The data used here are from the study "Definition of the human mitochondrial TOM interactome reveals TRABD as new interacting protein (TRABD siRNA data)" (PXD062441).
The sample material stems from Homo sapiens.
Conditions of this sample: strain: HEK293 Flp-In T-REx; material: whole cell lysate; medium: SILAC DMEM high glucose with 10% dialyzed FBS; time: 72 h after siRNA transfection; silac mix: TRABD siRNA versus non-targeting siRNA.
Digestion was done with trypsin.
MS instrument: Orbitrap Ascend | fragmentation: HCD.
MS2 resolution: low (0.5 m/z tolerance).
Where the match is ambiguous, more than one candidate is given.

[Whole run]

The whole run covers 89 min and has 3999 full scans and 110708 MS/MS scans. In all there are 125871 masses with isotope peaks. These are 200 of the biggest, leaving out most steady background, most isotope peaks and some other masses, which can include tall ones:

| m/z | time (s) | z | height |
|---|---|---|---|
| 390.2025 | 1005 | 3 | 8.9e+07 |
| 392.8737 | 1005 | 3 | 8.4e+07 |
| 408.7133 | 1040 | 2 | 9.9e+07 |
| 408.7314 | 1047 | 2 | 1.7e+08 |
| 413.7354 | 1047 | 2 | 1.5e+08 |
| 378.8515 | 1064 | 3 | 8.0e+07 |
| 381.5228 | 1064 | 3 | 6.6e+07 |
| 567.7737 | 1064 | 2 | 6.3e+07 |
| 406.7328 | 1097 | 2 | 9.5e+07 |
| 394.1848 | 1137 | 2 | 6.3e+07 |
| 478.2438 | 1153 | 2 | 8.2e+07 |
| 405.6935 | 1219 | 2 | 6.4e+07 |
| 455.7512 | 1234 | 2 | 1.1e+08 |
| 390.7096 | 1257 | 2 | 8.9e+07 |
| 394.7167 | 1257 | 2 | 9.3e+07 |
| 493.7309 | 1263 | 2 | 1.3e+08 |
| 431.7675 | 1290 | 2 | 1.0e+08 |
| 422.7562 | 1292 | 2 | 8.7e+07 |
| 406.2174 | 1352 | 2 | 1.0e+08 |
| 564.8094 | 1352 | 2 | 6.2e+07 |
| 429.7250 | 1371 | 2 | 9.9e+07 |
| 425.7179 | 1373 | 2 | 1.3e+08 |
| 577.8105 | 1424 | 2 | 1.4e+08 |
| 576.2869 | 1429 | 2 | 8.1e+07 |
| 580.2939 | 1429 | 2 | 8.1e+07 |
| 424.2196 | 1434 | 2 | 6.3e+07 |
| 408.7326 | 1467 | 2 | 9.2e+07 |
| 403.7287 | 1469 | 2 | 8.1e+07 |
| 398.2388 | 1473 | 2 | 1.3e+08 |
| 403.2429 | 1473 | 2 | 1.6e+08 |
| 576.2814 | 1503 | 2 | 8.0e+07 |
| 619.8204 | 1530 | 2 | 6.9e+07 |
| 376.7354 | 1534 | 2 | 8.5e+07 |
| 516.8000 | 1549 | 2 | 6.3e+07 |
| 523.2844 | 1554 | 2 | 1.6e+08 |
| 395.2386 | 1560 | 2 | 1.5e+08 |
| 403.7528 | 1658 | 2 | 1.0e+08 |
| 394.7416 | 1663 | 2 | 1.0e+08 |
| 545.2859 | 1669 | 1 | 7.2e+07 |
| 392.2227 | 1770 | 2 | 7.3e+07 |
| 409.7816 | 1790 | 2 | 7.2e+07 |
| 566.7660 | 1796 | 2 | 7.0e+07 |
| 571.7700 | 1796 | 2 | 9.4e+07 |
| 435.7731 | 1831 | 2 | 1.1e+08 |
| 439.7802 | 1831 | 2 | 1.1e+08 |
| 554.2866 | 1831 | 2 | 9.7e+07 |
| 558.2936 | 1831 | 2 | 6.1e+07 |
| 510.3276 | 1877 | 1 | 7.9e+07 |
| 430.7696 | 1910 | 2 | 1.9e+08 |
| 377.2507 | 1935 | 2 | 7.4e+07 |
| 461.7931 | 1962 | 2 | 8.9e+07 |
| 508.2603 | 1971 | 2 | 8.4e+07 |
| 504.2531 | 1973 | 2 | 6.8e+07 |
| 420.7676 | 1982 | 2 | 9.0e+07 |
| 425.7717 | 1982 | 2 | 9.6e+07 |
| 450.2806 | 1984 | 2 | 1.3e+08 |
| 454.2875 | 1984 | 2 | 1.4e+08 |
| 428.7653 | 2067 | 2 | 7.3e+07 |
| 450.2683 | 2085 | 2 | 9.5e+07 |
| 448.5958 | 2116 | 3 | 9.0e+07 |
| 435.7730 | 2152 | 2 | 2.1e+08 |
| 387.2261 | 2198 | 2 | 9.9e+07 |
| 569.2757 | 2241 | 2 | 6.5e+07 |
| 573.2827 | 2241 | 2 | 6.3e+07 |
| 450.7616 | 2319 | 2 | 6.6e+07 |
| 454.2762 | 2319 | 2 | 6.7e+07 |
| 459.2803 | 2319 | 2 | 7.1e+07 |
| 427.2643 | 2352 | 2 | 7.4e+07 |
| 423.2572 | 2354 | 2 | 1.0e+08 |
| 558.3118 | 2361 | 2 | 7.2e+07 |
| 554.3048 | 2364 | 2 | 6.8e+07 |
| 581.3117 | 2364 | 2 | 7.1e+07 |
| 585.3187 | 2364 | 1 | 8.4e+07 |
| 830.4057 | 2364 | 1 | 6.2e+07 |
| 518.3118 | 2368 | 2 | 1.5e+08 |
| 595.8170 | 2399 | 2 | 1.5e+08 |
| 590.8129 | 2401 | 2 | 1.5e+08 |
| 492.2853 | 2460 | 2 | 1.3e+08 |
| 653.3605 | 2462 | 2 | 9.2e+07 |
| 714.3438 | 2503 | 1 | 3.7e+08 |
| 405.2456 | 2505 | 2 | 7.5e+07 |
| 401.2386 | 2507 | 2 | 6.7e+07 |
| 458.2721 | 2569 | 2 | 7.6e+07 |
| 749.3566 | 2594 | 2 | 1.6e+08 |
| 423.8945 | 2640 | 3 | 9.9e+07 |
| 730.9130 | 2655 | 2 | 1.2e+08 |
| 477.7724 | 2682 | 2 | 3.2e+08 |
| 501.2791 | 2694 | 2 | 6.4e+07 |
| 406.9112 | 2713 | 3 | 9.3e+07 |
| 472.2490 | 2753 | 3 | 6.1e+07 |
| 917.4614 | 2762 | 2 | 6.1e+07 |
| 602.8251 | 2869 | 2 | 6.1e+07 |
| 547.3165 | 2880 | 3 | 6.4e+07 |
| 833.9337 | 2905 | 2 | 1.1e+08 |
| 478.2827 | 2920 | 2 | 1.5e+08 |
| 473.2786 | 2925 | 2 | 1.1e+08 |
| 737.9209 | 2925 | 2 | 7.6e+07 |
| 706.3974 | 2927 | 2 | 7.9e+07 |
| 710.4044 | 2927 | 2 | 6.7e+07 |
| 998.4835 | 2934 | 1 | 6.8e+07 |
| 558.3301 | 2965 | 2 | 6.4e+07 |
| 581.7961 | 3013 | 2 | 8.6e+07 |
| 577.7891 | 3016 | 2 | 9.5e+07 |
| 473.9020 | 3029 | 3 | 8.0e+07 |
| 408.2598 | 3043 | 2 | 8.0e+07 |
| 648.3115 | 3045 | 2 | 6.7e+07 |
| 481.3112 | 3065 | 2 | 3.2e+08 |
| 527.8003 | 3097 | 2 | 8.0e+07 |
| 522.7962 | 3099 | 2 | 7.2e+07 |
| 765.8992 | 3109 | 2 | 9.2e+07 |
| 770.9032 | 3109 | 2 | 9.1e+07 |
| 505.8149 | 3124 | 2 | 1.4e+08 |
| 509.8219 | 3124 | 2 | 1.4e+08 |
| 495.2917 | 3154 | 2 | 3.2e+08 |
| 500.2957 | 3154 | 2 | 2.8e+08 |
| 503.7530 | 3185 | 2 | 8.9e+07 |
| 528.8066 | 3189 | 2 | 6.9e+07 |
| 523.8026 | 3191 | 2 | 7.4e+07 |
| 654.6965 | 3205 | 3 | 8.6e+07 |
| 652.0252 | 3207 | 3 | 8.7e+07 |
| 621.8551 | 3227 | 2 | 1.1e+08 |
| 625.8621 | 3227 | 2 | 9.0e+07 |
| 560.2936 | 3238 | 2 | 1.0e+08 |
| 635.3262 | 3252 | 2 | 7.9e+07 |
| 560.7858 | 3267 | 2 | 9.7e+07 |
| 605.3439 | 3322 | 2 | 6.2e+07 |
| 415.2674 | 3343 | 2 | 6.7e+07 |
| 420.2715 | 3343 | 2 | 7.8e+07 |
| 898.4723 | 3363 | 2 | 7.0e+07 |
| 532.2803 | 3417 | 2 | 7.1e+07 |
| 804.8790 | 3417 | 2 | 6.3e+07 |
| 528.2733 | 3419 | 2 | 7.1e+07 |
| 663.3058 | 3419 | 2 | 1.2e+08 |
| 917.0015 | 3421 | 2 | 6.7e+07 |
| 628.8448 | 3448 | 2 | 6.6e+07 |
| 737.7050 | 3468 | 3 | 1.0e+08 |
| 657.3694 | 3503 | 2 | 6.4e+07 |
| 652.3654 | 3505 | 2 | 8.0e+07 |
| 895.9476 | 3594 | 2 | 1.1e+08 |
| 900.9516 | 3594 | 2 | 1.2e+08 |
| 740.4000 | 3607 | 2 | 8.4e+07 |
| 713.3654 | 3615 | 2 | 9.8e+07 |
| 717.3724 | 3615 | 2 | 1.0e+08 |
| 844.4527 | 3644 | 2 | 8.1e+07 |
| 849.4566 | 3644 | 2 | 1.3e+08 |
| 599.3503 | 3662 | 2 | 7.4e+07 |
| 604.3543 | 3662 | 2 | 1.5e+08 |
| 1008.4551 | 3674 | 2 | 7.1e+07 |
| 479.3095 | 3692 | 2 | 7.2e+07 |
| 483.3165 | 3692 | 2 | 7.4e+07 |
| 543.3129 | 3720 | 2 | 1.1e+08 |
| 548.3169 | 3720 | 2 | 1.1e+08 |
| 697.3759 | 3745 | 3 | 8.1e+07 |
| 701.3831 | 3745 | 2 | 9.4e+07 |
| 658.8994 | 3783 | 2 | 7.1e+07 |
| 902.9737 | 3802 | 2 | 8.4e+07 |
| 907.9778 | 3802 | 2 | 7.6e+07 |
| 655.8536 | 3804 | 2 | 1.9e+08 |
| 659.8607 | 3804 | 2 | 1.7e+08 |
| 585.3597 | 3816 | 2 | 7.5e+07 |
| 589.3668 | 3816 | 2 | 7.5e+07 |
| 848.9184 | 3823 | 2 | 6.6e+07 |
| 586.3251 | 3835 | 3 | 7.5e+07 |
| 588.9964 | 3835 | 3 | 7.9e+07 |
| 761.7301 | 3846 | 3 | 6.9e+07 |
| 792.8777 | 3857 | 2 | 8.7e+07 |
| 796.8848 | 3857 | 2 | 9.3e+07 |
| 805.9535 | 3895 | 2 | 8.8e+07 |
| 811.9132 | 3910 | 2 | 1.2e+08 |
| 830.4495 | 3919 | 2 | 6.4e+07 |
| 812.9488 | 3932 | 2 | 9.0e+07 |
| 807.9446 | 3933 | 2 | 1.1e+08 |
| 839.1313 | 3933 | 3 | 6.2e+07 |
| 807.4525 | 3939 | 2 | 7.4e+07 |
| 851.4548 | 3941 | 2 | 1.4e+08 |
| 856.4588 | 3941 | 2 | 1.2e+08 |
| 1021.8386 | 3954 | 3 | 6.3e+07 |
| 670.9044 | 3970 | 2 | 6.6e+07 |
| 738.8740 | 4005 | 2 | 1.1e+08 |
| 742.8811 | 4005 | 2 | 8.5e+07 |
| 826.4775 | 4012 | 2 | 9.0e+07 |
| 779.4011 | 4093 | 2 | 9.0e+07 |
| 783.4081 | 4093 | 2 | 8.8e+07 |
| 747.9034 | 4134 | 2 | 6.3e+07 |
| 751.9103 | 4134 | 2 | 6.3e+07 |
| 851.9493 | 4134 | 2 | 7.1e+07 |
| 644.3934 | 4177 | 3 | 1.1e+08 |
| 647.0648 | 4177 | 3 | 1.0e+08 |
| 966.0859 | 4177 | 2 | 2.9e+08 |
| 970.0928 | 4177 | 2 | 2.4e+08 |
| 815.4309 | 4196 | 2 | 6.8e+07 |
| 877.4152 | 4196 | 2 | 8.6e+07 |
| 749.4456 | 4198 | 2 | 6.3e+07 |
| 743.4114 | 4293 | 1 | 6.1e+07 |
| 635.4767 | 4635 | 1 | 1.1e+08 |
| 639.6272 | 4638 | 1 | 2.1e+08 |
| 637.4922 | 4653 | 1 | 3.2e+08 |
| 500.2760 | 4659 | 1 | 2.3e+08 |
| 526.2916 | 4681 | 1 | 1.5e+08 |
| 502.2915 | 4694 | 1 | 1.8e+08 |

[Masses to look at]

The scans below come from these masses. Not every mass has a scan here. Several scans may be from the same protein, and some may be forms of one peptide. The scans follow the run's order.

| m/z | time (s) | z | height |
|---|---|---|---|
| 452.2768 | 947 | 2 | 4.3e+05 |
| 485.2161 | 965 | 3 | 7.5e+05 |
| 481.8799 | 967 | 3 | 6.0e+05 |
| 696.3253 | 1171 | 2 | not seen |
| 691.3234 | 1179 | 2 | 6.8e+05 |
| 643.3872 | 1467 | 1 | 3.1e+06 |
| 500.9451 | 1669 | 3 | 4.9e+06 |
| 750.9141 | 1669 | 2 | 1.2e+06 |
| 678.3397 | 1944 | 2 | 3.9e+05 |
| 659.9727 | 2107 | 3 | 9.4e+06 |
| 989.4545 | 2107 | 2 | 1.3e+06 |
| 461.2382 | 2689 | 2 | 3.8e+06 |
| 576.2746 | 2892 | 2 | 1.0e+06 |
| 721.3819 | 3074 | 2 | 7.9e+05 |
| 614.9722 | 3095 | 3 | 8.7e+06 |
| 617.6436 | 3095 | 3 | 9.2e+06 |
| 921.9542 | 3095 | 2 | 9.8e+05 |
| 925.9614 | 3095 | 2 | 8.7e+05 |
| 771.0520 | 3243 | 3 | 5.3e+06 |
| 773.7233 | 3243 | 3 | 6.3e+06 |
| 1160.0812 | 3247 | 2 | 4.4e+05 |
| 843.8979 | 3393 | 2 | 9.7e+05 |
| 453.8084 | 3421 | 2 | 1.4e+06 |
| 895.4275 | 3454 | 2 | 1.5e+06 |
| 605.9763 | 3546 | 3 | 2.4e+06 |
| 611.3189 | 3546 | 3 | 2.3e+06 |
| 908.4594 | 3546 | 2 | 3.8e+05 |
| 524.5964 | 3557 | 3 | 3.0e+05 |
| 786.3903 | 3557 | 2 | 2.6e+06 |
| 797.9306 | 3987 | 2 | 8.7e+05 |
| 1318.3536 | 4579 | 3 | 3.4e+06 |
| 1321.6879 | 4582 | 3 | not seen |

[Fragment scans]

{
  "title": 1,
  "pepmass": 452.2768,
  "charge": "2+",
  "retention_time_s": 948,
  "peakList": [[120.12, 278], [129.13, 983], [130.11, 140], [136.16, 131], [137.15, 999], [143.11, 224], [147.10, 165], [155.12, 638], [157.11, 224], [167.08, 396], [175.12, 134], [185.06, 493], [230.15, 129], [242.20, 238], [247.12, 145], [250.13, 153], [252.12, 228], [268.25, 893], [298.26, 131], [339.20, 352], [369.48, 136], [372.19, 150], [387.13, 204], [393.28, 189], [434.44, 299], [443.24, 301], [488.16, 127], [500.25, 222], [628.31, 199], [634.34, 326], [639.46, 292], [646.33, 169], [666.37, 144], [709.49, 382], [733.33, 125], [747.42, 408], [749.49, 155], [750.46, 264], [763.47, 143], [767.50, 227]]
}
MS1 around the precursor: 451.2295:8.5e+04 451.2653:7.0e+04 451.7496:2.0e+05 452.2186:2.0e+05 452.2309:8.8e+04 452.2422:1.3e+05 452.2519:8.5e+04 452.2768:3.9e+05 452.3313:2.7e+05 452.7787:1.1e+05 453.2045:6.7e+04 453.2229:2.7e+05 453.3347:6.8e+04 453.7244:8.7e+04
Call: K[+8.0142]QIEELK[+8.0142], firm, 99%
Protein: Ubiquitin carboxyl-terminal hydrolase isozyme L1 (UCHL1, P09936) (or a close relative)
Fragment ions:
ion	m/z
y(1)-H2O	137.15
y(2)	268.25
y(1)	155.12
p-H2O^2	443.24
y(5)	639.46
y(6)-NH3	750.46
y(6)	767.50
b(6)	749.49
b(2)-H2O	247.12

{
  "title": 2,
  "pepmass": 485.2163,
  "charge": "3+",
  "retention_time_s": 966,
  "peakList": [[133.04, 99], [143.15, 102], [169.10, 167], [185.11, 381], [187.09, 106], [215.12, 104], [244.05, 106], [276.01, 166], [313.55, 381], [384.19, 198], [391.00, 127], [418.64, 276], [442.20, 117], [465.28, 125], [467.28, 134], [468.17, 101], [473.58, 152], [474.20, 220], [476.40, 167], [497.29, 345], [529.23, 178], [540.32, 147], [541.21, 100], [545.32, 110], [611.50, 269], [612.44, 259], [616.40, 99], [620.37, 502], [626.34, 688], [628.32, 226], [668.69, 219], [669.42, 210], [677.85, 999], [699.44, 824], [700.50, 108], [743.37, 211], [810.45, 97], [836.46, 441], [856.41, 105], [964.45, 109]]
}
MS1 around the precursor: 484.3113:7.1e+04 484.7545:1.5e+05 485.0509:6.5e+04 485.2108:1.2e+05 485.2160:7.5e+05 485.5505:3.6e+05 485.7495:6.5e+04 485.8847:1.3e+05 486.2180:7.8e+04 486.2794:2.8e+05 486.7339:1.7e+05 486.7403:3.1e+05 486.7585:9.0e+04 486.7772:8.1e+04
Call: VDC[+57.0215]DQHSDIAQR[+10.0083], firm, 99%
Protein: Endoplasmic reticulum resident protein 44 (ERP44, Q9BS26)
Fragment ions:
ion	m/z
y(11)^2	677.85
y(6)	699.44
b(11)-H2O^2	626.34
y(10)^2	620.37
y(7)	836.46
y(1)	185.11
y(4)	497.29
y(7)^2	418.64
y(10)-H2O^2	611.50
y(3)	384.19
y(9)^2	540.32
y(8)	964.45
y(6) M+1	700.50
a(2)	187.09
b(2)	215.12

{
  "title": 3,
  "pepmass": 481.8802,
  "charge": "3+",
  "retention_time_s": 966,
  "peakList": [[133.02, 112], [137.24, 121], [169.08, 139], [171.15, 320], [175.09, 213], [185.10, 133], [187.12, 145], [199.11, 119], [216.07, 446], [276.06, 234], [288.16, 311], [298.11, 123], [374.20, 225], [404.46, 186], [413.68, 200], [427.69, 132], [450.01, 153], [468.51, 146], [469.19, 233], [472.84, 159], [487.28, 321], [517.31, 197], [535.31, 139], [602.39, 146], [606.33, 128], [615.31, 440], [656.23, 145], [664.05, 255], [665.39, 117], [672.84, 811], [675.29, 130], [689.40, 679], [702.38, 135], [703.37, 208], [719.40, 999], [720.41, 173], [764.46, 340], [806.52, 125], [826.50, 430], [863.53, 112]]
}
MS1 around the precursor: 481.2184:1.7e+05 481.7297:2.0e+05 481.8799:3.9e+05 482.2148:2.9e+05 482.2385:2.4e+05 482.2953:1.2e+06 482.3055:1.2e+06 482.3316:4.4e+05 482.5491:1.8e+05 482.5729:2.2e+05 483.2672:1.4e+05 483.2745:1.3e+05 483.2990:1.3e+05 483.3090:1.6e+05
Against scan 2, the neutral mass is about 10.01 Da lighter. Moved by the same mass: that scan's y(1) to 175.09, y(3) to 374.20, y(4) to 487.28, y(6) to 689.40, y(7) to 826.50.
Call: VDC[+57.0215]DQHSDIAQR, firm, 99%
Protein: Endoplasmic reticulum resident protein 44 (ERP44, Q9BS26)
Fragment ions:
ion	m/z
y(11)^2	672.84
y(6)	689.40
y(10)^2	615.31
y(7)	826.50
y(4)	487.28
y(3)	374.20
y(1)	175.09
y(7)^2	413.68
y(5)	602.39
a(2)	187.12
y(9)^2	535.31
y(10)-H2O^2	606.33

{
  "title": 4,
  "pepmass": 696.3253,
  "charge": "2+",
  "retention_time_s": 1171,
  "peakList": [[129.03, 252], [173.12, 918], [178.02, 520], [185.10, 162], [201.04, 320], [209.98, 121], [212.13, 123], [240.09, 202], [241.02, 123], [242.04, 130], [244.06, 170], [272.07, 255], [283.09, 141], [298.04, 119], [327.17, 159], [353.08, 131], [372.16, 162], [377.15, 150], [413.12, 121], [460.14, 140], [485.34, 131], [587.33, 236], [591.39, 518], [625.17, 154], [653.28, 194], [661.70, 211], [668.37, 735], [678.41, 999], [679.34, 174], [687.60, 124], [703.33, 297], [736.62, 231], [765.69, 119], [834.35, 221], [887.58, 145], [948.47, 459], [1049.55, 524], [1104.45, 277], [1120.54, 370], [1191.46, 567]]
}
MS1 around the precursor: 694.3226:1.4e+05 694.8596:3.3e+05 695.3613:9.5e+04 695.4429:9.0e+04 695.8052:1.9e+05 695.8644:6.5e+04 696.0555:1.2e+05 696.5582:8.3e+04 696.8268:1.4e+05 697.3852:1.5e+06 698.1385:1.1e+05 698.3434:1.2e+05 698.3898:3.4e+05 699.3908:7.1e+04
Call: TVAATNMNETSSR[+10.0083], firm, 99%
Protein: Kinesin-like protein KIF1A (KIF1A, Q12756) (or a close relative)
Fragment ions:
ion	m/z
a(2)	173.12
y(11)	1191.46
y(9)	1049.55
y(8)	948.47
y(10)	1120.54
b(2)	201.04
y(6)	703.33
y(2) or b(3)	272.07
y(11)-H2O^2	587.33
y(7)	834.35
a(3)	244.06
y(1)	185.10
y(4)	460.14
p-H2O^2	687.60

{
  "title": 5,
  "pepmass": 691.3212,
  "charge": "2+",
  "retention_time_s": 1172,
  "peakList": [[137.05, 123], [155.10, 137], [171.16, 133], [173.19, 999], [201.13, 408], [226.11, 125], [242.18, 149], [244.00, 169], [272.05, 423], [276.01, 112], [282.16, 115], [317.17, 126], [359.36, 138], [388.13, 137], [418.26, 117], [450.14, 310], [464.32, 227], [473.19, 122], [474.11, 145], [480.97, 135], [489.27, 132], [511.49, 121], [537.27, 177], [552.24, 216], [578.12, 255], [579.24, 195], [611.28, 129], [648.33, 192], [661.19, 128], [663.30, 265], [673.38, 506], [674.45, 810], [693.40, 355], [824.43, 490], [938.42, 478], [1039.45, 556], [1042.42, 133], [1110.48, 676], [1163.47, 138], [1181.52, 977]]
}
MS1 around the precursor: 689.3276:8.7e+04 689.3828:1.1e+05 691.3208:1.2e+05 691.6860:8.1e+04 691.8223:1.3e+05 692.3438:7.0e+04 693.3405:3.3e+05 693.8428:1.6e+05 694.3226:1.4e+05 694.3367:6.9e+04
Compared with scan 4, this peptide measures about 10.01 Da lighter. Shared peaks include scan 4's b(2). Moved by the same mass: that scan's y(4) to 450.14, y(6) to 693.40, y(7) to 824.43, y(8) to 938.42, y(9) to 1039.45.
Call: TVAATNMNETSSR, firm, 99%
Protein: Kinesin-like protein KIF1A (KIF1A, Q12756) (or a close relative)
Fragment ions:
ion	m/z
a(2)	173.19
y(11)	1181.52
y(10)	1110.48
y(9)	1039.45
y(7)	824.43
y(8)	938.42
b(3)	272.05
b(2)	201.13
y(6)	693.40
y(4)	450.14
y(5)	579.24
y(11)-H2O	1163.47

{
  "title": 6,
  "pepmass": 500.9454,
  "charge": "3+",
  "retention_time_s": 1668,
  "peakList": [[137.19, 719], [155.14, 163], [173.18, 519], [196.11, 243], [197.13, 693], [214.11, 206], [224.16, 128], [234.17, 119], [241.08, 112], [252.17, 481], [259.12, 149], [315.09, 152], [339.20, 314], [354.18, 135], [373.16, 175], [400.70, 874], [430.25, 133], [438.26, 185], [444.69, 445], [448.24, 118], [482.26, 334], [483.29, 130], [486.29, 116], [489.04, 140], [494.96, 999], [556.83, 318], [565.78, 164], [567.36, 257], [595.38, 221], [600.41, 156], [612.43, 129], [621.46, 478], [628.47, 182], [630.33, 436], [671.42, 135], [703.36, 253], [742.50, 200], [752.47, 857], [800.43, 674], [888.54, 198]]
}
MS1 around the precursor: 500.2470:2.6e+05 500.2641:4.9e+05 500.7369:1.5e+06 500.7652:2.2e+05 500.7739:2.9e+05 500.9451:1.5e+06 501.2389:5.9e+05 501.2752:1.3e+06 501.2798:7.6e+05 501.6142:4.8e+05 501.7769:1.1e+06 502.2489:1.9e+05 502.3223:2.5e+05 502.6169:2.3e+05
Call: QIEELK[+8.0142]GQEVSPK[+8.0142], firm, 99%
Protein: Ubiquitin carboxyl-terminal hydrolase isozyme L1 (UCHL1, P09936)
Fragment ions:
ion	m/z
p-H2O^3	494.96
y(7)	752.47
y(1)-H2O	137.19
y(2)	252.17
y(8)^2	444.69
y(11)^2	630.33
b(4)-H2O	482.26
y(3)	339.20
y(5)	567.36
b(5)-H2O	595.38
a(2)	214.11
y(8)	888.54
y(4)	438.26
y(10)^2	565.78
y(1)	155.14
b(3)-NH3	354.18
b(4)-H2O M+1	483.29
b(2)-H2O	224.16
y(2)-H2O	234.17

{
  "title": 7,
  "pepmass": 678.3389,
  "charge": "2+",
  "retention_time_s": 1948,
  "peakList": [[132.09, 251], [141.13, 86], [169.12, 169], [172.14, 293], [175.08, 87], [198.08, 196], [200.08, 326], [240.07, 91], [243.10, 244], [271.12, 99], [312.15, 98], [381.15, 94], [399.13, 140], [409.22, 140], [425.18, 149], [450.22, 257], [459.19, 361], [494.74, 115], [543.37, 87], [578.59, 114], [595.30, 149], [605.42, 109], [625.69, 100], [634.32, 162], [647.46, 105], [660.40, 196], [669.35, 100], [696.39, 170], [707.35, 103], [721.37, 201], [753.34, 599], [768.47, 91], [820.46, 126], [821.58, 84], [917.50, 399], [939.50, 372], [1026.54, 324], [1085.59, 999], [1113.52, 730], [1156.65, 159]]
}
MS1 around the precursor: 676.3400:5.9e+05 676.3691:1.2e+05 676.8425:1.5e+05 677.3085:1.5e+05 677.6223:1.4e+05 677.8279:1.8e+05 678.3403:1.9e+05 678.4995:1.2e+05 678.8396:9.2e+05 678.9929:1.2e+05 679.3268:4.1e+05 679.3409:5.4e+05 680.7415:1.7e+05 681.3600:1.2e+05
Call: [+57.0215]-AAAPAPVSEAVC[+57.0215]R, fair, 65%
Protein: Calpastatin (CAST, P20810), if the peptide is right
Fragment ions:
ion	m/z
y(10)	1085.59
y(8)	917.50
y(8)^2	459.19
b(2)	200.08
a(2)	172.14
y(8)-H2O^2	450.22
a(3)	243.10
y(6)	721.37
y(5)	634.32
y(11)	1156.65
y(7)	820.46
y(9)^2	494.74
y(12)-H2O^2	605.42
p-H2O^2	669.35
b(3)	271.12
y(10)^2	543.37
y(1)	175.08
y(7) M+1	821.58

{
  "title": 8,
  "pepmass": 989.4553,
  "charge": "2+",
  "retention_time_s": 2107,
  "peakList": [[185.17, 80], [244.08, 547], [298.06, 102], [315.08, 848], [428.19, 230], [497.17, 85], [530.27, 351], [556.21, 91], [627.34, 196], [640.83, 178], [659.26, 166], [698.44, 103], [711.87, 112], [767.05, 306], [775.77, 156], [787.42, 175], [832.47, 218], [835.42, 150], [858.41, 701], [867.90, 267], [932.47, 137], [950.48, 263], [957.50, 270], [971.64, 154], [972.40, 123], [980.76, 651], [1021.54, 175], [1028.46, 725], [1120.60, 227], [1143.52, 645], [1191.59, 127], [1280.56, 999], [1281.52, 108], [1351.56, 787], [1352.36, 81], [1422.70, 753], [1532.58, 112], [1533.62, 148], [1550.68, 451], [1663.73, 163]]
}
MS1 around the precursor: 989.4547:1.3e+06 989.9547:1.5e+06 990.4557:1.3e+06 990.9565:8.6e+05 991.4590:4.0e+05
Call: NEAIQAAHDAVAQEGQC[+57.0215]R[+10.0083], firm, 99%
Protein: Ubiquitin carboxyl-terminal hydrolase isozyme L1 (UCHL1, P09936)
Fragment ions:
ion	m/z
y(11)	1280.56
b(3)	315.08
y(12)	1351.56
y(13)	1422.70
y(9)	1028.46
y(7)	858.41
p-H2O^2	980.76
y(10)	1143.52
b(2)	244.08
y(14)	1550.68
y(4)	530.27
y(14)-H2O^2	767.05
y(8)	957.50
y(16)^2	867.90
b(9)	950.48
b(4)	428.19
b(11)	1120.60
y(15)^2	832.47
b(6)	627.34
y(11)^2	640.83
y(6)	787.42
b(10)	1021.54
y(5)	659.26
y(15)	1663.73
y(14)^2	775.77
b(8)	835.42
y(14)-NH3	1533.62
b(9)-H2O or y(17)^2	932.47
b(12)	1191.59
y(13)^2	711.87
y(11) M+1	1281.52
b(7)	698.44
b(3)-NH3	298.06
b(5)	556.21
y(12) M+1	1352.36
y(1)	185.17

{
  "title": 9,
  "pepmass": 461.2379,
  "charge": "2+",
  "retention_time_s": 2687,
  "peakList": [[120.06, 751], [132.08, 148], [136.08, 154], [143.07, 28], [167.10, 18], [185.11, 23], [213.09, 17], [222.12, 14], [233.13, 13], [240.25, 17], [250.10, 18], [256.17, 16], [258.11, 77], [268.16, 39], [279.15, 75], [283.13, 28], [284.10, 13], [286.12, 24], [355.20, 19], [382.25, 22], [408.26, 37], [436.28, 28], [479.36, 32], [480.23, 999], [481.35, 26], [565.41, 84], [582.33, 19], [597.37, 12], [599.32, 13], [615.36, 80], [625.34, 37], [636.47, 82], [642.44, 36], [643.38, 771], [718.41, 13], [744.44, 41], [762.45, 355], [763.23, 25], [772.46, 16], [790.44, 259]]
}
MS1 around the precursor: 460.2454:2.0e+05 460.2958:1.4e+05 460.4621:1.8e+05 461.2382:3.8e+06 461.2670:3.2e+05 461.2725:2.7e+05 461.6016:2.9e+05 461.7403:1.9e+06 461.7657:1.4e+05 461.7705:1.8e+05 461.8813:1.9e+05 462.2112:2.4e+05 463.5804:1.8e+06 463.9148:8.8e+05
Call: R[+10.0083]TPDYFL, firm, 98%
Protein: Serine/threonine-protein phosphatase 2A catalytic subunit alpha isoform (PPP2CA, P67775) (or a close relative)
Fragment ions:
ion	m/z
b(4)	480.23
b(5)	643.38
imm. F	120.06
b(6)	790.44
imm. Y	136.08
y(1)	132.08
a(5)	615.36
y(2)	279.15
b(2)	268.16
b(5)-H2O	625.34
b(4) M+1	481.35

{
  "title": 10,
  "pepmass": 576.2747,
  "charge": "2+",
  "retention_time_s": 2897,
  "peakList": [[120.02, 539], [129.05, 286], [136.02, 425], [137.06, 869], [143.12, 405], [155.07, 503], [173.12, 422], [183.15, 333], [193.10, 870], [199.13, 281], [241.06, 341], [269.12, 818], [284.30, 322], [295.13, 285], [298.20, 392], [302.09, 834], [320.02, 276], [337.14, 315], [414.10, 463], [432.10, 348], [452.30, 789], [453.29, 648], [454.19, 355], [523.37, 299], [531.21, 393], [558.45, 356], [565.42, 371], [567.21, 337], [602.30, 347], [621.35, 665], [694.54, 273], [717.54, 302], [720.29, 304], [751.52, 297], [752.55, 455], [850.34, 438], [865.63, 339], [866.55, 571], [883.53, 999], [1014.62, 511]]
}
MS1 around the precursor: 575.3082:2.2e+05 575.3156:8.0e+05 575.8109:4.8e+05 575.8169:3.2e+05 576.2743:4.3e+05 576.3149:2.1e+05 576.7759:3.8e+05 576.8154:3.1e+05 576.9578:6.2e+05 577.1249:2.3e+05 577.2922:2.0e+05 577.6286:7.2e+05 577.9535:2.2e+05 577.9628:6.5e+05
Call: HMYVFGDFK[+8.0142], firm, 99%
Protein: Endoplasmic reticulum resident protein 44 (ERP44, Q9BS26)
Fragment ions:
ion	m/z
y(7)	883.53
y(1)-H2O	137.06
y(2)	302.09
b(2)	269.12
y(5)	621.35
imm. F	120.02
y(8)	1014.62
y(1)	155.07
b(3)-H2O	414.10
b(7)	850.34
imm. Y	136.02
b(4)	531.21
b(3)	432.10
a(2)	241.06
p-H2O^2	567.21
y(6)	720.29

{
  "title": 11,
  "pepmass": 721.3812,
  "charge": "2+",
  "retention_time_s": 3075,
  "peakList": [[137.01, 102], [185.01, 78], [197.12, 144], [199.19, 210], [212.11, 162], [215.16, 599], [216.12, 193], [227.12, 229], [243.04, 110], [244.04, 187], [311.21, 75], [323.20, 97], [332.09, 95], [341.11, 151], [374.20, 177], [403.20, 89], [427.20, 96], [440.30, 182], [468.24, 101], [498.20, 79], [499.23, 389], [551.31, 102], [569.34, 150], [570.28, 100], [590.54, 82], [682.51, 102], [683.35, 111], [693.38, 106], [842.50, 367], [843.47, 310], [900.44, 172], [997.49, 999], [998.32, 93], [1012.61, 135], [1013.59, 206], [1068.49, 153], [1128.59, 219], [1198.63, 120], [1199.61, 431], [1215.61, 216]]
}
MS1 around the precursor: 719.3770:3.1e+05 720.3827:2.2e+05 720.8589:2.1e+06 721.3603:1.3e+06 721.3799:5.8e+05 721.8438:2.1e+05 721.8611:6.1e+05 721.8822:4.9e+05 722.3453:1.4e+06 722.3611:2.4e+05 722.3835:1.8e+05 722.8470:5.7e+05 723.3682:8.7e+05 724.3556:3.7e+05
Call: ILFAPGSEEAIER[+10.0083], firm, 99%
Protein: Kinesin-like protein KIF1A (KIF1A, Q12756)
Fragment ions:
ion	m/z
y(9)	997.49
y(9)^2	499.23
b(2)	227.12
b(11)	1128.59
y(11)	1215.61
a(2)	199.19
b(3)	374.20
y(8)	900.44
y(10)	1068.49
y(11)-NH3	1198.63
y(3) or b(4)-H2O	427.20
y(9) M+1	998.32
y(4)	498.20
y(1)	185.01

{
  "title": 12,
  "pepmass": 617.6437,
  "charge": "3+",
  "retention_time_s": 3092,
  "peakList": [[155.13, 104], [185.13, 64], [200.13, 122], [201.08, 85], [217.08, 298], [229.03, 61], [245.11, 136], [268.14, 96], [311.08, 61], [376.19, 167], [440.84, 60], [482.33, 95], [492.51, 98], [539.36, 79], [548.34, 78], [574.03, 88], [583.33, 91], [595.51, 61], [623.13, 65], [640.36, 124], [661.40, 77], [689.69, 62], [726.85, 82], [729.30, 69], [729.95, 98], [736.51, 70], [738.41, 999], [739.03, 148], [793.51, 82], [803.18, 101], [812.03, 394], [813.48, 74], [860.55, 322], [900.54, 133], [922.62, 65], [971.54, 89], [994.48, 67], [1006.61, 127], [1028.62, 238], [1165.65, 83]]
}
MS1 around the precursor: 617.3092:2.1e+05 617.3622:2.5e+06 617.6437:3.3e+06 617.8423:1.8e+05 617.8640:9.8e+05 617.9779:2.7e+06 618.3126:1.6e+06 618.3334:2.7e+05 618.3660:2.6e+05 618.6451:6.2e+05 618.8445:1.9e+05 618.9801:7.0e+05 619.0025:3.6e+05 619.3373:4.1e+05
Call: MPFPVNHGASSEDTLLK[+8.0142], firm, 99%
Protein: Ubiquitin carboxyl-terminal hydrolase isozyme L1 (UCHL1, P09936)
Fragment ions:
ion	m/z
y(14)^2	738.41
y(15)^2	812.03
y(16)^2	860.55
y(10)	1028.62
b(3)	376.19
y(8)	900.54
y(12)^2	640.36
y(1)	155.13
y(15)-H2O^2	803.18
y(2)	268.14
y(4)	482.33
y(11)^2	583.33
y(9)	971.54
y(16)^3	574.03
y(11)	1165.65
b(14)-H2O^2	726.85
y(7)	813.48
y(13)^2	689.69
b(2)	229.03
b(8)^2	440.84

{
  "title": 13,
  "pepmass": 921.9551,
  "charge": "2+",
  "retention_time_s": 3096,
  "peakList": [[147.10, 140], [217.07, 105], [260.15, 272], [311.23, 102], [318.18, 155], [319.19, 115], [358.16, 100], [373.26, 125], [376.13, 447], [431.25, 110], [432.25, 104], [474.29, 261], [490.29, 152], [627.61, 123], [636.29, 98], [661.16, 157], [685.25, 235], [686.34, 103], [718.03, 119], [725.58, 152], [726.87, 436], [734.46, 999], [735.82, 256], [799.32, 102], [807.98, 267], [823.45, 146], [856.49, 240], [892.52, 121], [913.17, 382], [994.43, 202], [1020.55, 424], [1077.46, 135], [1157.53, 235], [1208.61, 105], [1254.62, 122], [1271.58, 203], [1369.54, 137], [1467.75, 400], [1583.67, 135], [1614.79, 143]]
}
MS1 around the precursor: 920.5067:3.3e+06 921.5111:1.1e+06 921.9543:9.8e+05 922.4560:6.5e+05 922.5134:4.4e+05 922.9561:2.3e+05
Compared with scan 12, this peptide measures about 8.01 Da lighter. Recurring here: scan 12's b(3). Shifted by that mass: scan 12's y(1) to 147.10, y(2) to 260.15, y(4) to 474.29, y(8) to 892.52, y(10) to 1020.55.
Call: MPFPVNHGASSEDTLLK, firm, 99%
Protein: Ubiquitin carboxyl-terminal hydrolase isozyme L1 (UCHL1, P09936)
Fragment ions:
ion	m/z
y(14)^2	734.46
b(3)	376.13
b(14)-H2O^2	726.87
y(10)	1020.55
y(14)	1467.75
p-H2O^2	913.17
y(2)	260.15
y(15)^2	807.98
y(4)	474.29
b(14)^2	735.82
y(16)^2	856.49
b(13)^2	685.25
y(11)	1157.53
y(12)	1271.58
y(14)-H2O^2	725.58
b(7)	823.45
y(15)	1614.79
y(1)	147.10
b(13)	1369.54
b(15)	1583.67
y(3)	373.26
b(12)	1254.62
y(8)	892.52
b(6)	686.34
b(3)-H2O	358.16
y(12)^2	636.29

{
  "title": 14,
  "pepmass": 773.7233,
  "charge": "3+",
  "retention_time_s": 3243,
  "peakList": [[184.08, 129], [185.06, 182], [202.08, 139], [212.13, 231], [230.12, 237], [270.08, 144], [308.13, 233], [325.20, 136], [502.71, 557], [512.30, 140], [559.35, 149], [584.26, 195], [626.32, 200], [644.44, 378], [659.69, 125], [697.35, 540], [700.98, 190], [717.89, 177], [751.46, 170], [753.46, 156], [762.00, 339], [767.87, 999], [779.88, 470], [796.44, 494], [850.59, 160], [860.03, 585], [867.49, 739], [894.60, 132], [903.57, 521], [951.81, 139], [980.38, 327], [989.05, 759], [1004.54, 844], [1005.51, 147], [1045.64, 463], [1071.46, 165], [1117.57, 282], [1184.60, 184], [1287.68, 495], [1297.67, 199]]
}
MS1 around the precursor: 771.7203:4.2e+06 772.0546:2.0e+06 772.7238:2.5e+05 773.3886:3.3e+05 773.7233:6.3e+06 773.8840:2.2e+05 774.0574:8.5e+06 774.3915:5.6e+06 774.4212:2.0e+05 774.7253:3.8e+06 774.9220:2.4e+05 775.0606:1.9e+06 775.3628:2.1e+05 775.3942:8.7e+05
Call: QTIGNSC[+57.0215]GTIGLIHAVANNQDK[+8.0142], firm, 99%
Protein: Ubiquitin carboxyl-terminal hydrolase isozyme L1 (UCHL1, P09936)
Fragment ions:
ion	m/z
p-H2O^3	767.87
y(9)	1004.54
y(19)^2	989.05
y(8)	867.49
y(16)^2	860.03
y(9)^2	502.71
y(6)	697.35
y(17)^2	903.57
y(12)	1287.68
y(7)	796.44
y(15)^2	779.88
y(20)^2	1045.64
y(12)^2	644.44
y(10)	1117.57
b(2)	230.12
b(2)-H2O	212.13
y(5)	626.32
b(13)-H2O	1297.67
b(6)-NH3	584.26
y(13)^2	700.98
b(12)-H2O	1184.60
b(14)-H2O^2	717.89
y(14)^2	751.46
b(11)-H2O	1071.46
b(15)-H2O^2	753.46
y(10)^2	559.35
y(9) M+1	1005.51
y(2)	270.08
y(4)	512.30
a(2)	202.08
b(3)-H2O	325.20
y(17)-H2O^2	894.60
y(19)^3	659.69

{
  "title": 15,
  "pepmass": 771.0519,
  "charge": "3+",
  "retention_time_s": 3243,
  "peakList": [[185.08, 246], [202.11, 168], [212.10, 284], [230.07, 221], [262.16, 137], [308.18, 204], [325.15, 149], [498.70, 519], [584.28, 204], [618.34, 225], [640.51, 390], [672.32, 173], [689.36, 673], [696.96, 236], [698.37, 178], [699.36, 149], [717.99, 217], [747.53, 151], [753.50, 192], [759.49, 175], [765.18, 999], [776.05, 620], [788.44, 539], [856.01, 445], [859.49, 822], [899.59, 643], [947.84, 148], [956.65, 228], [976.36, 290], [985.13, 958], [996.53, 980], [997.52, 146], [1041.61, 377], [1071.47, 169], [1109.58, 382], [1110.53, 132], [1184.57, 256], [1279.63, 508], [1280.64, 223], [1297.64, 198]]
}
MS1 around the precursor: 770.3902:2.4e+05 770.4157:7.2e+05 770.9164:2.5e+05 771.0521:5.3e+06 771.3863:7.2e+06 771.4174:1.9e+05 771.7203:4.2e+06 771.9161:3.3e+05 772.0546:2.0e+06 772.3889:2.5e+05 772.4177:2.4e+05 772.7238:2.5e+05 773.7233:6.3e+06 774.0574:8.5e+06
Against scan 14, this peptide measures about 8.01 Da lighter. Shared peaks include that scan's b(2). Shifted by that mass: that scan's y(2) to 262.16, y(5) to 618.34, y(6) to 689.36, y(7) to 788.44, y(8) to 859.49.
Call: QTIGNSC[+57.0215]GTIGLIHAVANNQDK, firm, 99%
Protein: Ubiquitin carboxyl-terminal hydrolase isozyme L1 (UCHL1, P09936)
Fragment ions:
ion	m/z
p-H2O^3	765.18
y(9)	996.53
y(19)^2	985.13
y(8)	859.49
y(6)	689.36
y(17)^2	899.59
y(15)^2	776.05
y(7)	788.44
y(14)^3 or y(9)^2	498.70
y(12)	1279.63
y(16)^2	856.01
y(12)^2	640.51
y(10)	1109.58
y(20)^2	1041.61
b(2)-H2O	212.10
b(12)-H2O	1184.57
y(13)^2	696.96
y(18)^2	956.65
y(5)	618.34
y(12) M+1	1280.64
b(2)	230.07
b(14)-H2O^2	717.99
b(6)-NH3	584.28
b(13)-H2O	1297.64
b(15)-H2O^2	753.50
y(6)-NH3	672.32
b(11)-H2O	1071.47
a(2)	202.11
y(14)^2	747.53
b(3)-H2O	325.15
y(9) M+1	997.52
y(2)	262.16
y(10) M+1	1110.53

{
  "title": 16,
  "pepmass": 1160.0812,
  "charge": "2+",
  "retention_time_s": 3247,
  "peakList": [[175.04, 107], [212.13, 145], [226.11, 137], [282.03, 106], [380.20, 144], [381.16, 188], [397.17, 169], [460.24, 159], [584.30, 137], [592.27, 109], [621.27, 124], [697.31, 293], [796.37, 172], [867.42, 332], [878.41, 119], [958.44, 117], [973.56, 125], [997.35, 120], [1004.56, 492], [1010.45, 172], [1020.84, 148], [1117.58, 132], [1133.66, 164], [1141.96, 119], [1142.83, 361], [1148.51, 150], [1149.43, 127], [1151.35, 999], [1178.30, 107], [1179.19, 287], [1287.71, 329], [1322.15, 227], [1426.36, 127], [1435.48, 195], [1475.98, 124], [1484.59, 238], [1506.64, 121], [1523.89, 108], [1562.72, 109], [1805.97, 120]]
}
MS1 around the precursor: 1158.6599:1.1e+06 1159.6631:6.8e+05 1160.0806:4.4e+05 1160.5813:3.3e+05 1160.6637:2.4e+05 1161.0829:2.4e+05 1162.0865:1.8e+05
Same neutral mass as scan 14, at another charge and at about the same time. Recurring here: that scan's y(6), y(7), y(8), y(9), y(10) and y(12).
Call: QTIGNSC[+57.0215]GTIGLIHAVANNQDK[+8.0142], good, 90%
Protein: Ubiquitin carboxyl-terminal hydrolase isozyme L1 (UCHL1, P09936)
Fragment ions:
ion	m/z
p-H2O^2	1151.35
y(9)	1004.56
y(8)	867.42
y(12)	1287.71
y(6)	697.31
y(3)-NH3	381.16
y(7)	796.37
b(2)-H2O	212.13
y(3)-H2O	380.20
b(6)-NH3	584.30
y(10)	1117.58
b(15)-NH3	1506.64
y(17)	1805.97
b(15)	1523.89

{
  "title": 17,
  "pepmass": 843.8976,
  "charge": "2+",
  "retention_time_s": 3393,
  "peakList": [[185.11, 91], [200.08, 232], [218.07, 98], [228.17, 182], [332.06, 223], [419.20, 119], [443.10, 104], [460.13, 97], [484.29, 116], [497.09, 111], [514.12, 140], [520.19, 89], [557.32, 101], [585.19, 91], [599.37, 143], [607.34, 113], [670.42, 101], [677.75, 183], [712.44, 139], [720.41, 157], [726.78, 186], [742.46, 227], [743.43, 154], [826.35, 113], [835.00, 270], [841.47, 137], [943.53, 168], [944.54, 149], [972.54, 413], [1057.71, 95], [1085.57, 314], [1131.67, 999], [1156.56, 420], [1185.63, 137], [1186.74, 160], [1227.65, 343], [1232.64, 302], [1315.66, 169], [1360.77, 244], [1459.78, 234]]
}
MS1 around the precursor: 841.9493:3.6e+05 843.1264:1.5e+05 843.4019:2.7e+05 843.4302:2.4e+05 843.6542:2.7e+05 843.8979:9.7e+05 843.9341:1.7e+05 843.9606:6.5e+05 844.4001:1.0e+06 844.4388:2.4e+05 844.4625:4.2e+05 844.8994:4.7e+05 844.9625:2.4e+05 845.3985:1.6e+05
Call: C[+57.0215]GNQAAIMELDDTLK[+8.0142], firm, 99%
Protein: Serine/threonine-protein phosphatase 2A catalytic subunit alpha isoform (PPP2CA, P67775) (or a close relative)
Fragment ions:
ion	m/z
y(10)	1156.56
y(8)	972.54
y(11)	1227.65
y(9)	1085.57
p-H2O^2	835.00
b(2)-H2O	200.08
b(3)	332.06
y(5)	599.37
b(5)-NH3	514.12
y(6)	712.44
y(7)	841.47
y(4)	484.29
b(4)-NH3	443.10
b(2)	218.07
b(4)	460.13
b(6)-NH3	585.19

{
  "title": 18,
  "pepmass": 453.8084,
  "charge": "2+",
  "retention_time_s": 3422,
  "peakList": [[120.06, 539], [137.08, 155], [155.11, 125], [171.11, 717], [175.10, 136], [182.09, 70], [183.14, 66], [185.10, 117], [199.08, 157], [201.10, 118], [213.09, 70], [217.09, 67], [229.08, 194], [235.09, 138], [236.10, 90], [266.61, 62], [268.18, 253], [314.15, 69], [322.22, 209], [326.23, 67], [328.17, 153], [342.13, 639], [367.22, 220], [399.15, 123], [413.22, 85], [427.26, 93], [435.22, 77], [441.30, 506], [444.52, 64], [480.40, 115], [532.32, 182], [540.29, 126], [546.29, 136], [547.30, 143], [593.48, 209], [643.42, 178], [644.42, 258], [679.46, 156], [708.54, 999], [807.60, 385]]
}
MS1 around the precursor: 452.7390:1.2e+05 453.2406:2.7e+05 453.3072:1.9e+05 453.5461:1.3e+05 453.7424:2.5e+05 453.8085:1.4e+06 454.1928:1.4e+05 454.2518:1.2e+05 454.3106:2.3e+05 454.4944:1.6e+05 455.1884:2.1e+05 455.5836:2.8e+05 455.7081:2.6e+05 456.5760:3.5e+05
Call: VVDLLVIK[+8.0142], firm, 99%
Protein: NADH dehydrogenase [ubiquinone] 1 alpha subcomplex subunit 6 (NDUFA6, P56556)
Fragment ions:
ion	m/z
y(6)	708.54
a(2)	171.11
y(7)	807.60
y(2)	268.18
y(3)	367.22
y(5)	593.48
b(2)	199.08
y(1)-H2O	137.08
b(5)	540.29
y(1)	155.11
y(4)	480.40
b(4)	427.26
b(2)-NH3	182.09
b(3)	314.15

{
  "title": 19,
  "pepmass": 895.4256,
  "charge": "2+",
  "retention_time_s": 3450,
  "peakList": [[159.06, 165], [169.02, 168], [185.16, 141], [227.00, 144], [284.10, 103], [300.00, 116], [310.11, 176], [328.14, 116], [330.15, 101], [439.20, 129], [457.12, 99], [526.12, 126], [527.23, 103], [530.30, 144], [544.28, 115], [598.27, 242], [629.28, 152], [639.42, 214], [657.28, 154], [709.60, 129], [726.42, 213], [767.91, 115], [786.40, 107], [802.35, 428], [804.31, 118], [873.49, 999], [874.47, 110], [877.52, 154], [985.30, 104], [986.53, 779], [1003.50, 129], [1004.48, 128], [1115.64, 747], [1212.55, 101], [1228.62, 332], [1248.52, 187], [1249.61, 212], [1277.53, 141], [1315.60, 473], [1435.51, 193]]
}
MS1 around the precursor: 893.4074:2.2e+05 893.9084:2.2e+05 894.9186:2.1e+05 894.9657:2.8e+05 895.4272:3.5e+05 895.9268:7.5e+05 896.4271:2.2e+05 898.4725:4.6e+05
Call: EDTESLEIFQNEVAR[+10.0083], firm, 99%
Protein: Endoplasmic reticulum resident protein 44 (ERP44, Q9BS26)
Fragment ions:
ion	m/z
y(7)	873.49
y(8)	986.53
y(9)	1115.64
y(11)	1315.60
y(10)	1228.62
y(5)	598.27
y(6)	726.42
b(12)	1435.51
b(6)-H2O	657.28
b(2)-H2O	227.00
y(1)	185.16
b(7)	804.31
b(3)-H2O	328.14
b(5)-H2O	544.28
y(7) M+1	874.47
b(7)-H2O	786.40
b(4)-H2O	457.12

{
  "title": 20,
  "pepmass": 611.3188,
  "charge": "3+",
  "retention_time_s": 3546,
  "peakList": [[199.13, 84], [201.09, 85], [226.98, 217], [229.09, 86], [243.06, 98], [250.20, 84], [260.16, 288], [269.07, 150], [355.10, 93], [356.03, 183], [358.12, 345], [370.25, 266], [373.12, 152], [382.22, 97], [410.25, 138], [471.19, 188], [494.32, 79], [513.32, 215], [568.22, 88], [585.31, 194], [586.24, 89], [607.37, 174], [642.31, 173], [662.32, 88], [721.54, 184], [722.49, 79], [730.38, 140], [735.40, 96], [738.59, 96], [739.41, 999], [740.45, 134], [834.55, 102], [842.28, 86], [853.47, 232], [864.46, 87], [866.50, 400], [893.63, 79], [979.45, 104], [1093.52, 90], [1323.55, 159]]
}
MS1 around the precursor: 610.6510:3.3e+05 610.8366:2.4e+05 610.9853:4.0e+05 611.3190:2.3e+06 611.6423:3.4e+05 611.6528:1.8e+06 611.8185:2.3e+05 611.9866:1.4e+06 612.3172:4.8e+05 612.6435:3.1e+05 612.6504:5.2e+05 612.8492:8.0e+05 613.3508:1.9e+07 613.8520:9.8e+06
Call: MQLK[+8.0142]PMEINPEMLNK[+8.0142], firm, 99%
Protein: Ubiquitin carboxyl-terminal hydrolase isozyme L1 (UCHL1, P09936)
Fragment ions:
ion	m/z
y(6)	739.41
b(7)	866.50
b(2)	260.16
y(6)^2	370.25
y(7)	853.47
y(4)	513.32
y(12)-H2O^2 or y(6)-H2O	721.54
y(5)	642.31
y(11)	1323.55
b(3)	373.12
y(2)	269.07
y(12)^2	730.38
y(6) M+1	740.45
b(8)	979.45
b(2)-NH3	243.06
y(3)	382.22
b(3)-H2O	355.10
b(9)	1093.52
y(11)^2	662.32

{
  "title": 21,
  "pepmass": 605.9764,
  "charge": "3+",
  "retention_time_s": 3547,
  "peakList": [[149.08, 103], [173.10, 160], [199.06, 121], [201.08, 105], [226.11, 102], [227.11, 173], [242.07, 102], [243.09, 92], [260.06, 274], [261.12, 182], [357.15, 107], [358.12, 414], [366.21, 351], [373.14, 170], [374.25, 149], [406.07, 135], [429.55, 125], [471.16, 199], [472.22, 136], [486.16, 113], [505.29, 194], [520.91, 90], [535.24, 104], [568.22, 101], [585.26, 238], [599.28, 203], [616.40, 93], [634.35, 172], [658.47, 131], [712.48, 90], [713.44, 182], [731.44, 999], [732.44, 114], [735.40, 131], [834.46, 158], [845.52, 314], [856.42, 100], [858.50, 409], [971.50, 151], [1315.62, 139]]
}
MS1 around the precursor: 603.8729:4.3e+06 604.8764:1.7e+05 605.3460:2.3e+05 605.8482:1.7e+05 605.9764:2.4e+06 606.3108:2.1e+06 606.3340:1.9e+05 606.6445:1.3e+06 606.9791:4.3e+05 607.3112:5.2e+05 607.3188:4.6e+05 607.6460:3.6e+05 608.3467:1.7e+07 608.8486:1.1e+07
Call: MQLKPMEINPEMLNK, firm, 99%
Protein: Ubiquitin carboxyl-terminal hydrolase isozyme L1 (UCHL1, P09936)
Fragment ions:
ion	m/z
y(6)	731.44
b(7)	858.50
y(6)^2	366.21
y(7)	845.52
b(2)	260.06
y(4)	505.29
y(2)	261.12
y(5)	634.35
b(3)	373.14
b(8)	971.50
y(3)	374.25
y(11)	1315.62
y(11)^2	658.47
b(7)^2	429.55
y(6) M+1	732.44
b(8)^2	486.16
y(9)-H2O^2 or b(9)-NH3^2	535.24
b(2)-H2O	242.07
y(5)-H2O	616.40

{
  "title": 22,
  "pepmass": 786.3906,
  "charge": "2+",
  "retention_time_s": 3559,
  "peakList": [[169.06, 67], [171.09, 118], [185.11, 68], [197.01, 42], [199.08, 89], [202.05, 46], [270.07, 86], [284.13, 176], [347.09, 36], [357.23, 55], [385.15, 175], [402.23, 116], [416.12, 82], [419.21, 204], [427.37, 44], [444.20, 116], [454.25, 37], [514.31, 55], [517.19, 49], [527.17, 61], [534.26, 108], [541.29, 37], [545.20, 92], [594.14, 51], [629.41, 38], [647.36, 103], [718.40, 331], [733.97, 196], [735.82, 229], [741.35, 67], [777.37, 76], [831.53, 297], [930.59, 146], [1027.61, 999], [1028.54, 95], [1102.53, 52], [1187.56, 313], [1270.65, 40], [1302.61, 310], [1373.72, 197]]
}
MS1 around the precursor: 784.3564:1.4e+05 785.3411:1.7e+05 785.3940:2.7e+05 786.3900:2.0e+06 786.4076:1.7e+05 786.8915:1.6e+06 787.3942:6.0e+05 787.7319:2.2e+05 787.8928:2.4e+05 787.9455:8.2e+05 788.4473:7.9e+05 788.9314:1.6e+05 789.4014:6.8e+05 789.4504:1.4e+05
Call: TPADC[+57.0215]PVIAIDSFR[+10.0083], firm, 99%
Protein: Endoplasmic reticulum resident protein 44 (ERP44, Q9BS26)
Fragment ions:
ion	m/z
y(9)	1027.61
y(6)	718.40
y(10)	1187.56
y(11)	1302.61
y(7)	831.53
y(13)^2	735.82
y(3)	419.21
y(12)	1373.72
b(4)	385.15
y(8)	930.59
a(2)	171.09
y(3)-NH3	402.23
y(4)	534.26
y(5)	647.36
y(9) M+1	1028.54
b(5)	545.20
b(2)	199.08
b(3)	270.07
y(7)^2	416.12
p-H2O^2	777.37
y(1)	185.11
b(7)	741.35
b(5)-H2O	527.17
a(4)	357.23
y(9)^2	514.31
y(5)-H2O	629.41

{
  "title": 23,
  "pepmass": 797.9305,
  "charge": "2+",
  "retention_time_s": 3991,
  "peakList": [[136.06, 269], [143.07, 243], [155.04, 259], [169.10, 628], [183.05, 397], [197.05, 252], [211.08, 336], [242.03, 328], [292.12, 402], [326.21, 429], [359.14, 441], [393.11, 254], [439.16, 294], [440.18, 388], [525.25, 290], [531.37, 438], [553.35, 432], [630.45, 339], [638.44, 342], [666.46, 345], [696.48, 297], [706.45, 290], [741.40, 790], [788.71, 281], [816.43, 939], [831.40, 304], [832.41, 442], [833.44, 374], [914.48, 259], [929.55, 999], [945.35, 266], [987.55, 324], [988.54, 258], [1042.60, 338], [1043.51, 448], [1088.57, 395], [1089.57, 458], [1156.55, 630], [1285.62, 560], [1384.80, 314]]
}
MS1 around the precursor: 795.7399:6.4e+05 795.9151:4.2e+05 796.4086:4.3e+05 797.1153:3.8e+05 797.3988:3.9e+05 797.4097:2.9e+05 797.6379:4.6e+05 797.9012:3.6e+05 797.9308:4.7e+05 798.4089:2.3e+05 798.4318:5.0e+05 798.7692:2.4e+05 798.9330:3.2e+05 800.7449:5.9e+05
Call: IPVENILGEVGDGFK[+8.0142], firm, 99%
Protein: Complex I assembly factor ACAD9, mitochondrial (ACAD9, Q9H845)
Fragment ions:
ion	m/z
y(9)	929.55
y(8)	816.43
y(14)^2	741.40
y(11)	1156.55
y(12)	1285.62
y(3)	359.14
y(5)	531.37
b(5)	553.35
b(3)-H2O	292.12
a(2)	183.05
b(6)	666.46
a(6)	638.44
y(6)	630.45
y(10)	1042.60
b(2)	211.08
y(13)	1384.80
b(4)	439.16
a(5)	525.25
p-H2O^2	788.71
y(1)	155.04

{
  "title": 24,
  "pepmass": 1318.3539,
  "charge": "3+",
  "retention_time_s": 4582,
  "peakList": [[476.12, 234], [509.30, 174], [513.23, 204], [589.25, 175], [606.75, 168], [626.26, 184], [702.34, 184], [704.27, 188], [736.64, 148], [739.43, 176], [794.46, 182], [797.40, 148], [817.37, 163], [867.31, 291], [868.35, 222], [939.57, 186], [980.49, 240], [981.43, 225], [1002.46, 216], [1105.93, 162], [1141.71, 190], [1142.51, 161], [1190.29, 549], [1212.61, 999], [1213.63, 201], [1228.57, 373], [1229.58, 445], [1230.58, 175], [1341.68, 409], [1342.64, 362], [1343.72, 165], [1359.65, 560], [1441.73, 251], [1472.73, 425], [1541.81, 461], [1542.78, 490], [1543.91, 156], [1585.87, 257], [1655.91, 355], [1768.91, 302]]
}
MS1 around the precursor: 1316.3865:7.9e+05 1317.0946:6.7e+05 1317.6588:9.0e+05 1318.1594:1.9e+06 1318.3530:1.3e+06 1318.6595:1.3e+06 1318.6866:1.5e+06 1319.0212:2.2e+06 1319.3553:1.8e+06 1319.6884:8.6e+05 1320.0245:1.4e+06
Call: FVDVLGLEEESLGSVPAPAC[+57.0215]ALLLLFPLTAQHENFR, good, 90%
Protein: Ubiquitin carboxyl-terminal hydrolase isozyme L1 (UCHL1, P09936)
Fragment ions:
ion	m/z
y(10)	1212.61
y(11)	1359.65
y(21)^2	1190.29
y(12)	1472.73
y(11)-H2O	1341.68
y(11)-H2O M+1	1342.64
y(13)	1585.87
y(8) or b(9)	1002.46
y(10) M+1	1213.63
y(20)^2	1141.71
y(5)	702.34
y(10)^2	606.75
y(19)^2	1105.93

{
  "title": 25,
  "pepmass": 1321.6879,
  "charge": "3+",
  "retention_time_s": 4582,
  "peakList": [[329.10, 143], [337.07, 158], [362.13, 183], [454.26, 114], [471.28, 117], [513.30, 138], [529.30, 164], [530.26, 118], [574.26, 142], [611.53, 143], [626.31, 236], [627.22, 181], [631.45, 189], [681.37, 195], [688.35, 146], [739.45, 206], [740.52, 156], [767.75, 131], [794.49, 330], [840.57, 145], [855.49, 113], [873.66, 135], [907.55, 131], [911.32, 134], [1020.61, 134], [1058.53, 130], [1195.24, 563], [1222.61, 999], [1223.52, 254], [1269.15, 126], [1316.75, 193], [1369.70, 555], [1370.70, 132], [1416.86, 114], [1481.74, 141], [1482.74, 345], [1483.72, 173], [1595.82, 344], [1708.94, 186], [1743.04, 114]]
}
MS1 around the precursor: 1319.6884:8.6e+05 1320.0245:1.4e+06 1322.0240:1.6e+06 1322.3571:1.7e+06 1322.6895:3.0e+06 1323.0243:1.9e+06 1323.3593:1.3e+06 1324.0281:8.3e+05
Against scan 24, the neutral mass is about 10.00 Da heavier. Moved by the same mass, divided by the ion's charge: scan 24's y(10) to 1222.61, y(11) to 1369.70, y(12) to 1482.74, y(13) to 1595.82, y(21)^2 to 1195.24.
Call: FVDVLGLEEESLGSVPAPAC[+57.0215]ALLLLFPLTAQHENFR[+10.0083], good, 90%
Protein: Ubiquitin carboxyl-terminal hydrolase isozyme L1 (UCHL1, P09936)
Fragment ions:
ion	m/z
y(10)	1222.61
y(21)^2	1195.24
y(11)	1369.70
y(12)	1482.74
y(13)	1595.82
y(10) M+1	1223.52
y(24)^2	1316.75
b(6)	631.45
y(14)	1708.94
b(3)	362.13
y(12) M+1	1483.72
y(6)	840.57
b(5)	574.26
y(27)^2	1481.74
y(26)^2	1416.86
y(32)-H2O^2 or b(17)	1743.04
b(8)-H2O	855.49

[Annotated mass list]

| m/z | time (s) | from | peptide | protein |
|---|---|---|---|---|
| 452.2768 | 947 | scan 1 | K[+8.0142]QIEELK[+8.0142] | UCHL1 (or a close relative) |
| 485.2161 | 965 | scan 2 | VDC[+57.0215]DQHSDIAQR[+10.0083] | ERP44 |
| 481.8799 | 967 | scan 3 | VDC[+57.0215]DQHSDIAQR | ERP44 |
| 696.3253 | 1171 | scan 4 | TVAATNMNETSSR[+10.0083] | KIF1A (or a close relative) |
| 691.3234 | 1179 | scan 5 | TVAATNMNETSSR | KIF1A (or a close relative) |
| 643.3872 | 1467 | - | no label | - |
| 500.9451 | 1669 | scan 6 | QIEELK[+8.0142]GQEVSPK[+8.0142] | UCHL1 |
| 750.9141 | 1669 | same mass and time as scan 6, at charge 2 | QIEELK[+8.0142]GQEVSPK[+8.0142] | UCHL1 |
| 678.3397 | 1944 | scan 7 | [+57.0215]-AAAPAPVSEAVC[+57.0215]R (uncertain) | CAST, if the peptide is right |
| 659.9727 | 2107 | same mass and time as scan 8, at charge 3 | NEAIQAAHDAVAQEGQC[+57.0215]R[+10.0083] | UCHL1 |
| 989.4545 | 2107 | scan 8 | NEAIQAAHDAVAQEGQC[+57.0215]R[+10.0083] | UCHL1 |
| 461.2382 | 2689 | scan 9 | R[+10.0083]TPDYFL | PPP2CA (or a close relative) |
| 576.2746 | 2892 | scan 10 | HMYVFGDFK[+8.0142] | ERP44 |
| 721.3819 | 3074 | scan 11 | ILFAPGSEEAIER[+10.0083] | KIF1A |
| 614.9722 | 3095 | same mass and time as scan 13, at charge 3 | MPFPVNHGASSEDTLLK | UCHL1 |
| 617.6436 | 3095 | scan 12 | MPFPVNHGASSEDTLLK[+8.0142] | UCHL1 |
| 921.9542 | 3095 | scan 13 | MPFPVNHGASSEDTLLK | UCHL1 |
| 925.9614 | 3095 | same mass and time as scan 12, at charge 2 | MPFPVNHGASSEDTLLK[+8.0142] | UCHL1 |
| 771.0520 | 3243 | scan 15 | QTIGNSC[+57.0215]GTIGLIHAVANNQDK | UCHL1 |
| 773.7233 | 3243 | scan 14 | QTIGNSC[+57.0215]GTIGLIHAVANNQDK[+8.0142] | UCHL1 |
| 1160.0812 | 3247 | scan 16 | QTIGNSC[+57.0215]GTIGLIHAVANNQDK[+8.0142] | UCHL1 |
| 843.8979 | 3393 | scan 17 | C[+57.0215]GNQAAIMELDDTLK[+8.0142] | PPP2CA (or a close relative) |
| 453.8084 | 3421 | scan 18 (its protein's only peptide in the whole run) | VVDLLVIK[+8.0142] | NDUFA6 (rests on one peptide) |
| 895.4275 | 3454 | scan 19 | EDTESLEIFQNEVAR[+10.0083] | ERP44 |
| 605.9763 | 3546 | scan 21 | MQLKPMEINPEMLNK | UCHL1 |
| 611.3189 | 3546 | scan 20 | MQLK[+8.0142]PMEINPEMLNK[+8.0142] | UCHL1 |
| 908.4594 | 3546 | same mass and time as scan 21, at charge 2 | MQLKPMEINPEMLNK | UCHL1 |
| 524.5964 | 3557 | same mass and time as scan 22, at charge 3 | TPADC[+57.0215]PVIAIDSFR[+10.0083] | ERP44 |
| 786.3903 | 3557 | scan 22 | TPADC[+57.0215]PVIAIDSFR[+10.0083] | ERP44 |
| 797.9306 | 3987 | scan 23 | IPVENILGEVGDGFK[+8.0142] | ACAD9 |
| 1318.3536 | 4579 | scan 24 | FVDVLGLEEESLGSVPAPAC[+57.0215]ALLLLFPLTAQHENFR | UCHL1 |
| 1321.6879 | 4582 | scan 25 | FVDVLGLEEESLGSVPAPAC[+57.0215]ALLLLFPLTAQHENFR[+10.0083] | UCHL1 |

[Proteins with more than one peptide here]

- Scans 1, 6, 8, 12, 13, 14, 15, 16, 20, 21, 24 and 25: 7 peptides of Ubiquitin carboxyl-terminal hydrolase isozyme L1 (UCHL1, P09936). These scans cover residues 1-15, 28-63, 65-78, 84-105, 136-153 and 179-195 of its 223 residues. 1 of the peptides could also come from a close relative.
- Scans 2, 3, 10, 19 and 22: 4 peptides of Endoplasmic reticulum resident protein 44 (ERP44, Q9BS26). These scans cover residues 90-101, 271-285 and 314-336 of its 406 residues.
- Scans 4, 5 and 11: 2 peptides of Kinesin-like protein KIF1A (KIF1A, Q12756). These scans cover residues 204-216 and 424-436 of its 1690 residues. 1 of the peptides could also come from a close relative.
- Scans 9 and 17: 2 peptides of Serine/threonine-protein phosphatase 2A catalytic subunit alpha isoform (PPP2CA, P67775). These scans cover residues 269-283 and 303-309 of its 309 residues. Each could also come from a close relative.